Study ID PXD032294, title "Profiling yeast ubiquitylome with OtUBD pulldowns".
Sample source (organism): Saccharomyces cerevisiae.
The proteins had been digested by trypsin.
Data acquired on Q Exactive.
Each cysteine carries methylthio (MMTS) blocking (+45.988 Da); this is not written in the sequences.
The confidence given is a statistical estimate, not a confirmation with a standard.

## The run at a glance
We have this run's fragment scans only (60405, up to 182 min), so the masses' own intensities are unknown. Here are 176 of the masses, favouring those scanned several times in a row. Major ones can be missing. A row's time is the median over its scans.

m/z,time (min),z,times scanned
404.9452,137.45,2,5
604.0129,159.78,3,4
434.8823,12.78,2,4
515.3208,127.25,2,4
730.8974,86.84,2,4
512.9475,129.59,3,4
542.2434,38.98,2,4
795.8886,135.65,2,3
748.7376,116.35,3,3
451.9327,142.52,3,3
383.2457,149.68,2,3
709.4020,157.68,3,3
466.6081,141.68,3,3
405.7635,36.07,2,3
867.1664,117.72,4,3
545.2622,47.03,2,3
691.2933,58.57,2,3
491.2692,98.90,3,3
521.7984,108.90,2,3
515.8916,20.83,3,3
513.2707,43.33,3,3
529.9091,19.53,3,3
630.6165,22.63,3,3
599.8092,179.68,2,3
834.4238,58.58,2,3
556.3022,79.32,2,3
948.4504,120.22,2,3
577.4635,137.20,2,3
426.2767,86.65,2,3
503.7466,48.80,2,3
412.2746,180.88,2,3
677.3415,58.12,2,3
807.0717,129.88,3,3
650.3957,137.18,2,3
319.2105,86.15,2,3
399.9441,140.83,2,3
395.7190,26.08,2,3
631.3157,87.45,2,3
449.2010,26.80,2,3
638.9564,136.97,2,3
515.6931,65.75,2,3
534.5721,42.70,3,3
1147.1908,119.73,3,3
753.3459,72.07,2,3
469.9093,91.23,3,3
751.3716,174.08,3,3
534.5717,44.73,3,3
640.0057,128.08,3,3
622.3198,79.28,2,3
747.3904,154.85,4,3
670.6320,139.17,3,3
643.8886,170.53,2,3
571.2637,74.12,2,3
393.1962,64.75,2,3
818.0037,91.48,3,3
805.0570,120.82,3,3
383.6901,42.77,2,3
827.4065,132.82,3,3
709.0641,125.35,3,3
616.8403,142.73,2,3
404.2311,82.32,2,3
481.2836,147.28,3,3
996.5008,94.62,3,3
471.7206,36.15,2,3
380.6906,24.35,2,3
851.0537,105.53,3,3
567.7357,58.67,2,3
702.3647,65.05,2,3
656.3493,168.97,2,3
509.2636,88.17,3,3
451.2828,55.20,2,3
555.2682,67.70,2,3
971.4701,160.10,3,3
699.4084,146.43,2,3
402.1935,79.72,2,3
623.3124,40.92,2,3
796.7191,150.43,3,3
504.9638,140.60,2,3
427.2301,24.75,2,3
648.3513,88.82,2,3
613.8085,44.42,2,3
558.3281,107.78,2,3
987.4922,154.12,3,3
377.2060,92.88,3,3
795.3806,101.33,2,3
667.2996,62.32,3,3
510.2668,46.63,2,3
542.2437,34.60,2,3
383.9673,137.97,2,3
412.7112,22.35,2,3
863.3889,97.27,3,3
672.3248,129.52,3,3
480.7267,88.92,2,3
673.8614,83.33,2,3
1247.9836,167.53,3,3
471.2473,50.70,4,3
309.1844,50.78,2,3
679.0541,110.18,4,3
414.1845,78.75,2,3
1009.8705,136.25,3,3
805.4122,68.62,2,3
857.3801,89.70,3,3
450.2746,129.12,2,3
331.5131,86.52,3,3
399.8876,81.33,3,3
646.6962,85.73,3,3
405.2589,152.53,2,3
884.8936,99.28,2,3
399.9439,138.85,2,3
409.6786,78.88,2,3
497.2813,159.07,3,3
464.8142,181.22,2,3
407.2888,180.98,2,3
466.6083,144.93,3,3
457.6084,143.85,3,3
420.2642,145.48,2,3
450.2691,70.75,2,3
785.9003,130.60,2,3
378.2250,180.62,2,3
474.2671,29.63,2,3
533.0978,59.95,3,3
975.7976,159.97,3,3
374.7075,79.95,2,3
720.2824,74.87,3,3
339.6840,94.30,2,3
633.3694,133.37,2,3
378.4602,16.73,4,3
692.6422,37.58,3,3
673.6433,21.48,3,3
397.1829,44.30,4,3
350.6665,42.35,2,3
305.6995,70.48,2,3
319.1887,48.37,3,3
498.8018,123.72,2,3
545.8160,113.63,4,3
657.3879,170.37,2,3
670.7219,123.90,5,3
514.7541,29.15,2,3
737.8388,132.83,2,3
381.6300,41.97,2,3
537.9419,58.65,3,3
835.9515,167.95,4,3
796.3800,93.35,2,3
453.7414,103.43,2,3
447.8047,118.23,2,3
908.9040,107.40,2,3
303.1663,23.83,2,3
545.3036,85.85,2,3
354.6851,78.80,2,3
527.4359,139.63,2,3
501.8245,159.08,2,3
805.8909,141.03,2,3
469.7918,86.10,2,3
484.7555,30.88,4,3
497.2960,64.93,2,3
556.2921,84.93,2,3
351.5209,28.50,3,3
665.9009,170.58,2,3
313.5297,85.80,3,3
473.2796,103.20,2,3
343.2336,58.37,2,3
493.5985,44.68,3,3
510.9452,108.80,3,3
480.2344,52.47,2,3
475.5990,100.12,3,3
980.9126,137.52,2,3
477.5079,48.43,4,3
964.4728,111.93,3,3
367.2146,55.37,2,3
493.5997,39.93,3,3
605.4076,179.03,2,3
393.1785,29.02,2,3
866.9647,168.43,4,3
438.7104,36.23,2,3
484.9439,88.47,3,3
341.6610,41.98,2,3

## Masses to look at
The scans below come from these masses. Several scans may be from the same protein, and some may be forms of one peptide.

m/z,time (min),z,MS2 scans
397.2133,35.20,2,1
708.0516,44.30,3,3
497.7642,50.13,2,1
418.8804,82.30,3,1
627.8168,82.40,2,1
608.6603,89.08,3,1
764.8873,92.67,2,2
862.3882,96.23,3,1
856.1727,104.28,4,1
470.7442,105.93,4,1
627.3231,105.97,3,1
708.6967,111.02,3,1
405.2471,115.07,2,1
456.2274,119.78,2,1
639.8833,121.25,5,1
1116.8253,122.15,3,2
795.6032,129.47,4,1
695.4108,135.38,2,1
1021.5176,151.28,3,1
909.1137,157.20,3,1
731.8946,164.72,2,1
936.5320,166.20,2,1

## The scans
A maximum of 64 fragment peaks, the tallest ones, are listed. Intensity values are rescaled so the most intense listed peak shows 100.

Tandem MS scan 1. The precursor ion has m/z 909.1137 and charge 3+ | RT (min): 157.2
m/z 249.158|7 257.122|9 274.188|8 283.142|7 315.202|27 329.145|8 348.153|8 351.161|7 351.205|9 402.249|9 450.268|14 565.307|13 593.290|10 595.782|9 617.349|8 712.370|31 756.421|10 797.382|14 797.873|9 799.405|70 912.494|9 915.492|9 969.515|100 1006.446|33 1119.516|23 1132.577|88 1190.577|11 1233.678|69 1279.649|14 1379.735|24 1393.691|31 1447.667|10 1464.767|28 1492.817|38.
Match: AAGEGDKETFIAAANFYGLSFYQVR (very strong, 99%)
Source protein: Alpha-1,2-mannosyltransferase MNN2 (MNN2, P38069)
Fragment matches:
int(AAN) 257.122
y2 274.188
b4 329.145
y3 402.249
y4 565.307
b12^2 595.782
y5 712.370
b16^2 797.382
y6 799.405
y7 912.494
y8 969.515
b10 1006.446
b11 1119.516
y9 1132.577
b12 1190.577
y10 1279.649
y11 1393.691

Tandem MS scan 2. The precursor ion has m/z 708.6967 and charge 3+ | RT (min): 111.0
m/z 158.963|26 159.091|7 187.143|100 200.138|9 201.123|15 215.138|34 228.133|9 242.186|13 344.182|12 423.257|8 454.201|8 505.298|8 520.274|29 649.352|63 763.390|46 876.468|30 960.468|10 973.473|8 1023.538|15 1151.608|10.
Match: LKYDPNNQQFLNPEYIK (very strong, 99%)
Source protein: Protein transport protein TIP20 (TIP20, P33891)
Fragment matches:
int(LN-CO) 200.138
int(LN) 228.133
b2 242.186
y3 423.257
int(PNNQ) 454.201
b4 520.274
y5 649.352
y6 763.390
y7 876.468
b8 973.473
y8 1023.538
y9 1151.608

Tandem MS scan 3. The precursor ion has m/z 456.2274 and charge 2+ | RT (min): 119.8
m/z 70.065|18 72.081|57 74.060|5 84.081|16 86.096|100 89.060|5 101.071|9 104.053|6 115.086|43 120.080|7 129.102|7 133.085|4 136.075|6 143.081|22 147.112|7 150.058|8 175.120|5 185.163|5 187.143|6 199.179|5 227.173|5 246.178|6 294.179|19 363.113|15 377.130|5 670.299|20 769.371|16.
Match: AAVCNIFK (very strong, 98%)
Source protein: tRNA pseudouridine(38/39) synthase (DEG1, P31115)
Fragment matches:
immonium V 72.081
immonium K-NH3 84.081
immonium L/I 86.096
a2 115.086
immonium F 120.080
y1-H2O 129.102
b2 143.081
y1 147.112
y2 294.179
int(VCN) 363.113
int(CNI) 377.130
y5 670.299
y6 769.371

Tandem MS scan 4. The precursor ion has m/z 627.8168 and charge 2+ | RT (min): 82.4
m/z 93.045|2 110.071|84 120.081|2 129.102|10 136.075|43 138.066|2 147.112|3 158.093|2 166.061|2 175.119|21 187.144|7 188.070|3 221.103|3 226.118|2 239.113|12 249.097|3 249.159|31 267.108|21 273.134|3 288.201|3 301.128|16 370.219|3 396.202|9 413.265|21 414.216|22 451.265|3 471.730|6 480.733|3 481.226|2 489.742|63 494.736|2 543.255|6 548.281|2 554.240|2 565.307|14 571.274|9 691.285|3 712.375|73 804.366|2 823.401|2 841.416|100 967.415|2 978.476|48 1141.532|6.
Match: LYHEFNYIR (very strong, 99%)
Source protein: V-type proton ATPase subunit d (VMA6, P32366)
Fragment matches:
immonium H 110.071
immonium F 120.081
immonium Y 136.075
y1-NH3 158.093
y1 175.119
int(HE-CO) 239.113
int(HE-H2O) 249.097
a2 249.159
int(HE) 267.108
int(YH-CO) 273.134
y2 288.201
int(YH) 301.128
b3-H2O 396.202
b3 414.216
y3 451.265
y7-H2O^2 480.733
y7-NH3^2 481.226
y7^2 489.742
b4 543.255
y4-NH3 548.281
y4 565.307
y8^2 571.274
y5 712.375
b6 804.366
y6-H2O 823.401
y6 841.416
y7 978.476
y8 1141.532

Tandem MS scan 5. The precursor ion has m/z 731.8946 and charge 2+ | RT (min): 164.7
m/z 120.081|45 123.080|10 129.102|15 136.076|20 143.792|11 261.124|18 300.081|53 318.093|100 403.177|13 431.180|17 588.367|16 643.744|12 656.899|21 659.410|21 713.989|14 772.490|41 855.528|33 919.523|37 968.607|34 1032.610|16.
Match: DSDILM(+15.99)LATNLLK (very strong, 99%)
Source protein: AP-3 complex subunit delta (APL5, Q08951)
Fragment matches:
y1-H2O 129.102
int(LM(+15.99)) 261.124
b3-H2O 300.081
b3 318.093
b4 431.180
y5 588.367
y6 659.410
y7 772.490
y8-CH4SO 855.528
y8 919.523
y9-CH4SO 968.607
y9 1032.610

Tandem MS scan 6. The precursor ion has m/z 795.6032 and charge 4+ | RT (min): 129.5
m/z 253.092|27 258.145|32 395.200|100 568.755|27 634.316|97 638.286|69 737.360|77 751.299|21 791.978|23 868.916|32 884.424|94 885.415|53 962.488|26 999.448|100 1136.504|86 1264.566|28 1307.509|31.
Match: TGVEGYHDEDGFHGVAMLQHDFVQDYGR (strong, 90%)
Source protein: Alpha-1,2-mannosyltransferase MNN2 (MNN2, P38069)
Fragment matches:
int(HD) 253.092
b3 258.145
y3 395.200
y9^2 568.755
y5 638.286
y6 737.360
b14^2 751.299
y7 884.424
y8 999.448
y9 1136.504
y10 1264.566
b12 1307.509

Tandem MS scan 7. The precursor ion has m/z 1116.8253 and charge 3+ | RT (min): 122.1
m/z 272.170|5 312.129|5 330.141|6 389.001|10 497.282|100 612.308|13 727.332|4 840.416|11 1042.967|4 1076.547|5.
Match: NSQFDNNNSGSVTNEDVDTFSHVLDDPQPR (strong, 90%)
Source protein: Mannosyl phosphorylinositol ceramide synthase regulatory protein CSG2 (CSG2, P35206)
Fragment matches:
y2 272.170
b3-H2O 312.129
b3 330.141
y4 497.282
y5 612.308
y6 727.332
y7 840.416
y18^2 1042.967
y9 1076.547

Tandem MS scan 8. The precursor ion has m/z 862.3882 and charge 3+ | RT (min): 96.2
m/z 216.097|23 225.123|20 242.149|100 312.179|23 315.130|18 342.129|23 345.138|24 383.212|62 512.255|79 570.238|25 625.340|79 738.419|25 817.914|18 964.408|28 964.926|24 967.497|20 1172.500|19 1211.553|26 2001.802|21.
Match: unknown

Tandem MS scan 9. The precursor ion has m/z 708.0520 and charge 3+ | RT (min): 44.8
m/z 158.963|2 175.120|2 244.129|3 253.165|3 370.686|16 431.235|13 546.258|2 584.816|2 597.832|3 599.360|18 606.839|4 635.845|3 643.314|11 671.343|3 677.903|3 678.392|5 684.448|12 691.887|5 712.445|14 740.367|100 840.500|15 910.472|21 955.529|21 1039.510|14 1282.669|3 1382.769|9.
Match: no confident match

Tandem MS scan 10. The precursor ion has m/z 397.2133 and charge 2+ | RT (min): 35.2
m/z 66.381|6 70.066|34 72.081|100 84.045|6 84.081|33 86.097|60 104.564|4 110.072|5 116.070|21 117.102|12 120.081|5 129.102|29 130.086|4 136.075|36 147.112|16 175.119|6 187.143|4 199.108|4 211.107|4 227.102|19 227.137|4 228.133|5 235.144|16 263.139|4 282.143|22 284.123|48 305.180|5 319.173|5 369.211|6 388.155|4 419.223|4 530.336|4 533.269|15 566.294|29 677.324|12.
Match: VQFNSAK (strong, 95%)
Source protein: NADP-specific glutamate dehydrogenase 2 (GDH3, P39708)
Fragment matches:
immonium V 72.081
immonium Q-NH3 84.045
immonium K-NH3 84.081
immonium F 120.081
y1-H2O 129.102
y1-NH3 130.086
y1 147.112
b2-NH3 211.107
b2 228.133
y3 305.180
y4 419.223
y5 566.294
y6-NH3 677.324

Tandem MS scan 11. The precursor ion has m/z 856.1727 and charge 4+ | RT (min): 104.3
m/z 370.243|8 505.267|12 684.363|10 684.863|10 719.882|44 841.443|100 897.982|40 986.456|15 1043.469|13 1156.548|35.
Match: KGLAGGEDEEGLNNDQIGSVATSGIPARPAGGMPR (strong, 90%)
Source protein: Na(+)/H(+) antiporter (NHA1, Q99271)
Fragment matches:
b4 370.243
y10^2 505.267
y14^2 684.363
y14^2+i 684.863
y15^2 719.882
y8 841.443
y19^2 897.982
b10 986.456
b11 1043.469
b12 1156.548

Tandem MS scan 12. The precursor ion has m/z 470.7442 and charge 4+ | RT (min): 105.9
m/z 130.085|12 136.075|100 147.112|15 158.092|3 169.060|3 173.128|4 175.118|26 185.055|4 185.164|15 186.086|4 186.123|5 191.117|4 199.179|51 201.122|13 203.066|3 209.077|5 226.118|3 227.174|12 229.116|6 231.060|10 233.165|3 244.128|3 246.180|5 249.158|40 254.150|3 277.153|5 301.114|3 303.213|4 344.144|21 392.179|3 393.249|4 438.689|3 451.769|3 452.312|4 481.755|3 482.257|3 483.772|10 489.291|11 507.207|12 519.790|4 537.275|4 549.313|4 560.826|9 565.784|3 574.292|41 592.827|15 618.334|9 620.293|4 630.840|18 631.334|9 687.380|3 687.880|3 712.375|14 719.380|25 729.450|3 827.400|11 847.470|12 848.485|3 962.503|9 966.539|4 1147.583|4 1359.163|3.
Match: YLDDLLGQDKTEWKR (very strong, 99%)
Source protein: Alpha-1,2-mannosyltransferase MNN2 (MNN2, P38069)
Fragment matches:
immonium Y 136.075
y1-NH3 158.092
y1 175.118
int(GQ) 186.086
int(LL-CO) 199.179
int(LD-CO) 201.122
int(DD-CO) 203.066
int(LL) 227.174
int(LD) 229.116
int(DD) 231.060
int(DK) 244.128
a2 249.158
b2 277.153
int(GQD) 301.114
y2 303.213
int(LDD) 344.144
b3 392.179
y7^2 481.755
y7^2+i 482.257
y3 489.291
b4 507.207
y8-NH3^2 537.275
y9-NH3^2 565.784
y9^2 574.292
y4 618.334
b5 620.293
y10^2 630.840
y11^2 687.380
y11^2+i 687.880
y5 719.380
y6 847.470
y7 962.503
y9 1147.583

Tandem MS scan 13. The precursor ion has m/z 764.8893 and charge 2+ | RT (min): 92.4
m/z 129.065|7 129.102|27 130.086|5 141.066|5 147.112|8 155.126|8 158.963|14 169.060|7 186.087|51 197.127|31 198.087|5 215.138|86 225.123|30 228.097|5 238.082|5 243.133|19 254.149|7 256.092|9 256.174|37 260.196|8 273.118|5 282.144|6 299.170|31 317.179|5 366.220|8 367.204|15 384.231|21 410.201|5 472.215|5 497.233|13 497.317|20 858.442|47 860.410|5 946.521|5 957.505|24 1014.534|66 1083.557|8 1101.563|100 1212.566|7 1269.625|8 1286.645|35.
Match: no confident match

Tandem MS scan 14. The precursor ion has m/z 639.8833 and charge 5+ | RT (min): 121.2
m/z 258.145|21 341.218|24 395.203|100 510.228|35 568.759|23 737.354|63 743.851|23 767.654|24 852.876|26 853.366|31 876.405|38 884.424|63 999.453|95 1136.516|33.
Compared with scan 6, this peptide measures about 16.00 Da heavier. Shared peaks include that scan's b3, y3, y6, y7, y8, y9 and y9^2.
Match: TGVEGYHDEDGFHGVAM(+15.99)LQHDFVQDYGR (strong, 90%)
Source protein: Alpha-1,2-mannosyltransferase MNN2 (MNN2, P38069)
Fragment matches:
b3 258.145
y3 395.203
y4 510.228
y9^2 568.759
y6 737.354
b23^3 853.366
y15^2 876.405
y7 884.424
y8 999.453
y9 1136.516

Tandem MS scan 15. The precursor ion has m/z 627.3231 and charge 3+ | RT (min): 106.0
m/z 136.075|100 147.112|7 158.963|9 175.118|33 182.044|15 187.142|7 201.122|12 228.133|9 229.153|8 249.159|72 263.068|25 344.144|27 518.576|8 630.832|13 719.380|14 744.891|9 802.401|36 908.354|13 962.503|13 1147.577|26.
Same neutral mass as scan 12, at another charge and at about the same time. Recurring here: scan 12's y1, y5, y7, y9 and y10^2.
Match: YLDDLLGQDKTEWKR (very strong, 99%)
Source protein: Alpha-1,2-mannosyltransferase MNN2 (MNN2, P38069)
Fragment matches:
immonium Y 136.075
y1 175.118
a2 249.159
int(LDD) 344.144
y10^2 630.832
y5 719.380
y12^2 744.891
y13^2 802.401
y7 962.503
y9 1147.577

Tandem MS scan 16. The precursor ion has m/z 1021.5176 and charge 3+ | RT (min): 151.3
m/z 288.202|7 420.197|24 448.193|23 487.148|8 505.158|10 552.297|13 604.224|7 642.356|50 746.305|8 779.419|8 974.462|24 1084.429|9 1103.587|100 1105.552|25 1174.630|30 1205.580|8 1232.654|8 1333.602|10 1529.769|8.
Match: VN(-17.03)GGHPVTTQMVETVQNLAPNLHPEQIR (very weak, 35%); anything else (moderate, 65%)
Source protein: Coupling of ubiquitin conjugation to ER degradation protein 1 (CUE1, P38428), if the peptide is right
Fragment matches:
y2 288.202
a5 420.197
b5 448.193
y9^2 552.297
y5 642.356
y6 779.419
b10 974.462
y9 1103.587
y10 1174.630
b13 1333.602

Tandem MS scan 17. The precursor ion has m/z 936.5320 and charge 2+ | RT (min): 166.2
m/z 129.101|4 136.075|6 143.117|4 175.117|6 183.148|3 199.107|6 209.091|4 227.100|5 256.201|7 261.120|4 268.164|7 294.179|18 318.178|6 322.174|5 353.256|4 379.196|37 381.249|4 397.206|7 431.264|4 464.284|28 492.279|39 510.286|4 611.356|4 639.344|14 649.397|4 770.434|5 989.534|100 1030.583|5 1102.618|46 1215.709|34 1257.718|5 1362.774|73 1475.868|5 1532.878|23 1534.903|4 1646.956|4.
Match: EPIGIFILPNETLFIR (very strong, 99%)
Source protein: Translation initiation factor eIF2B subunit gamma (GCD1, P09032)
Fragment matches:
y1 175.117
a2 199.107
b2-H2O 209.091
b2 227.100
int(PIG) 268.164
int(GIF) 318.178
b3-H2O 322.174
b4-H2O 379.196
int(PIGI) 381.249
b4 397.206
int(IGIF) 431.264
b5-H2O 492.279
b5 510.286
b6-H2O 639.344
y5 649.397
b7 770.434
y8 989.534
y9 1102.618
y10 1215.709
y11 1362.774
y12 1475.868
y13 1532.878

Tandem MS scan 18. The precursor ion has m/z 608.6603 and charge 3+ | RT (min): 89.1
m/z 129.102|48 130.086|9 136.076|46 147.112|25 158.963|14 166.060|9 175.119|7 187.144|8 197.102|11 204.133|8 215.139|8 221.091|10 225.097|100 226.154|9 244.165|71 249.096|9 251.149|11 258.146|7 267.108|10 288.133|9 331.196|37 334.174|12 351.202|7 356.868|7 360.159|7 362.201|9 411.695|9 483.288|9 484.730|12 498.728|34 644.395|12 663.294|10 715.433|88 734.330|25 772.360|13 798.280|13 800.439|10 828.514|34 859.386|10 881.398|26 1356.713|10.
Match: SHKDYVEHIATLVSPK (very strong, 99%)
Source protein: Alpha-1,2-mannosyltransferase MNN2 (MNN2, P38069)
Fragment matches:
y1-H2O 129.102
y1-NH3 130.086
immonium Y 136.076
y1 147.112
int(TL-CO) 187.144
a2 197.102
int(TL) 215.139
b2 225.097
y2-H2O 226.154
y2 244.165
int(EH-H2O) 249.096
int(HI) 251.149
int(EH) 267.108
y3 331.196
y9^2 483.288
b8^2 498.728
y6 644.395
y7 715.433
y14^2 800.439
y8 828.514
b7 859.386

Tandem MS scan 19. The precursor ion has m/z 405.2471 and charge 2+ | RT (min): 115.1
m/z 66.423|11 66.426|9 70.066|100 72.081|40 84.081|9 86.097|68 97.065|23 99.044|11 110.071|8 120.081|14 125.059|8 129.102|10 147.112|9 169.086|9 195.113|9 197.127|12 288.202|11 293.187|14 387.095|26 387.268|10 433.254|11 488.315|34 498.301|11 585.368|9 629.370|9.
Match: (-17.03)-QLPTVLR (moderate, 70%); anything else (very weak, 30%)
Source protein: AP-3 complex subunit delta (APL5, Q08951), if the peptide is right
Fragment matches:
immonium P 70.066
immonium V 72.081
immonium L/I 86.097
a2 197.127
y2 288.202
y5^2 293.187
y3 387.268
y4 488.315
y5 585.368

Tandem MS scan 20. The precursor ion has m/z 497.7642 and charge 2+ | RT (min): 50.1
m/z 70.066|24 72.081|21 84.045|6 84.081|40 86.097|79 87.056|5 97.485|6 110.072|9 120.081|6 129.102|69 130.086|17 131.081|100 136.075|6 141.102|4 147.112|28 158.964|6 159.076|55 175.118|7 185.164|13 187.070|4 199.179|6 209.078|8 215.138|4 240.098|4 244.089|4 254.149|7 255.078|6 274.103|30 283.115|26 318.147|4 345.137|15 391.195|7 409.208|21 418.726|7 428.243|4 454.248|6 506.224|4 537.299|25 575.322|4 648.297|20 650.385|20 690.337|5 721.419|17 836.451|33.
Match: SADAIKFDK (very strong, 99%)
Source protein: Alpha-1,2-mannosyltransferase MNN2 (MNN2, P38069)
Fragment matches:
immonium K-NH3 84.081
immonium L/I 86.097
immonium F 120.081
y1-H2O 129.102
y1-NH3 130.086
a2 131.081
y1 147.112
b2 159.076
int(AD) 187.070
b3 274.103
b4 345.137
y3-H2O 391.195
y3 409.208
y7^2 418.726
y8^2 454.248
y4 537.299
y5 650.385
y6 721.419
y7 836.451

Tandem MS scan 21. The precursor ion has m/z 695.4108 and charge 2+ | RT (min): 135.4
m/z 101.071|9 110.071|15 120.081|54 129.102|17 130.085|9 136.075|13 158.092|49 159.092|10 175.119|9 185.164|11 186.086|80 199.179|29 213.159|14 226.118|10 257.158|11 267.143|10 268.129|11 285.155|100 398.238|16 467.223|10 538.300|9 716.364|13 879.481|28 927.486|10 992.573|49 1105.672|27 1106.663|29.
Match: NAVILNYQTLLK (strong, 90%)
Source protein: Protein MON2 (MON2, P48563)
Fragment matches:
immonium Q 101.071
y1-H2O 129.102
y1-NH3 130.085
immonium Y 136.075
a2 158.092
int(VI-CO) 185.164
b2 186.086
int(VI) 213.159
a3 257.158
b3-H2O 267.143
b3-NH3 268.129
b3 285.155
b4 398.238
y7 879.481
y8 992.573

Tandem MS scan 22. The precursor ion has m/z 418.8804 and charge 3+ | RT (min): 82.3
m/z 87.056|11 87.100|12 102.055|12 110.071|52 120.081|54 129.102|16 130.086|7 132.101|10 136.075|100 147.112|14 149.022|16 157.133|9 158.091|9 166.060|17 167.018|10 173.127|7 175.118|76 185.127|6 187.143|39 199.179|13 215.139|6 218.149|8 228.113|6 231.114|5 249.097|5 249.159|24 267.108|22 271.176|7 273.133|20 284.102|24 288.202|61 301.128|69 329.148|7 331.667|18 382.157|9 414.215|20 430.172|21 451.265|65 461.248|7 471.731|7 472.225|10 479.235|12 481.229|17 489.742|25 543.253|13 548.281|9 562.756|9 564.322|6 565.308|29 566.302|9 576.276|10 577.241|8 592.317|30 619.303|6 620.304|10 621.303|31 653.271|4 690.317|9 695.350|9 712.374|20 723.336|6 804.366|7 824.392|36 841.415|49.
Same neutral mass as scan 4, at another charge and at about the same time. Shared peaks include that scan's b6, y1, y2, y3, y4, y5, y6 and y7^2.
Match: LYHEFNYIR (very strong, 99%)
Source protein: V-type proton ATPase subunit d (VMA6, P32366)
Fragment matches:
immonium N 87.056
immonium E 102.055
immonium H 110.071
immonium F 120.081
immonium Y 136.075
y1-NH3 158.091
y1 175.118
int(HE-H2O) 249.097
a2 249.159
int(HE) 267.108
y2-NH3 271.176
int(YH-CO) 273.133
y2 288.202
int(YH) 301.128
b3 414.215
int(YHE) 430.172
y3 451.265
y7-NH3^2 481.229
y7^2 489.742
b4 543.253
y4-NH3 548.281
y8-NH3^2 562.756
y4 565.308
int(YHEF) 577.241
b5 690.317
y5-NH3 695.350
y5 712.374
b6 804.366
y6-NH3 824.392
y6 841.415

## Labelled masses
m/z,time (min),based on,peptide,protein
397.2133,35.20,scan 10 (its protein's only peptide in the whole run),VQFNSAK,GDH3 (rests on one peptide)
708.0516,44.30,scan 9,unknown,-
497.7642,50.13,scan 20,SADAIKFDK,MNN2
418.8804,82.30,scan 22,LYHEFNYIR,VMA6
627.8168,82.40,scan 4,LYHEFNYIR,VMA6
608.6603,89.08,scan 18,SHKDYVEHIATLVSPK,MNN2
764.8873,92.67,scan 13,unknown,-
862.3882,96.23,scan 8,unknown,-
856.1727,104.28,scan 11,KGLAGGEDEEGLNNDQIGSVATSGIPARPAGGMPR,NHA1
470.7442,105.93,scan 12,YLDDLLGQDKTEWKR,MNN2
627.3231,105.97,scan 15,YLDDLLGQDKTEWKR,MNN2
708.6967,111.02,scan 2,LKYDPNNQQFLNPEYIK,TIP20
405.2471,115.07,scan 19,(-17.03)-QLPTVLR (uncertain),"APL5, if the peptide is right"
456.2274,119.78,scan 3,AAVCNIFK,DEG1
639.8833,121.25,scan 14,TGVEGYHDEDGFHGVAM(+15.99)LQHDFVQDYGR,MNN2
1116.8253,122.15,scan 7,NSQFDNNNSGSVTNEDVDTFSHVLDDPQPR,CSG2
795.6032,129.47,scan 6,TGVEGYHDEDGFHGVAMLQHDFVQDYGR,MNN2
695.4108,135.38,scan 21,NAVILNYQTLLK,MON2
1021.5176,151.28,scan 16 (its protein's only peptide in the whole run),VN(-17.03)GGHPVTTQMVETVQNLAPNLHPEQIR (only a guess),"CUE1, if the peptide is right (rests on one peptide)"
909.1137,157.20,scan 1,AAGEGDKETFIAAANFYGLSFYQVR,MNN2
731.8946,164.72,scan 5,DSDILM(+15.99)LATNLLK,APL5
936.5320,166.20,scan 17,EPIGIFILPNETLFIR,GCD1

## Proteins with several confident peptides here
- Scans 1, 6, 12, 14, 15, 18 and 20: 5 peptides of Alpha-1,2-mannosyltransferase MNN2 (MNN2, P38069). These scans cover residues 150-165, 393-417, 420-447, 464-472 and 560-574 of its 597 residues.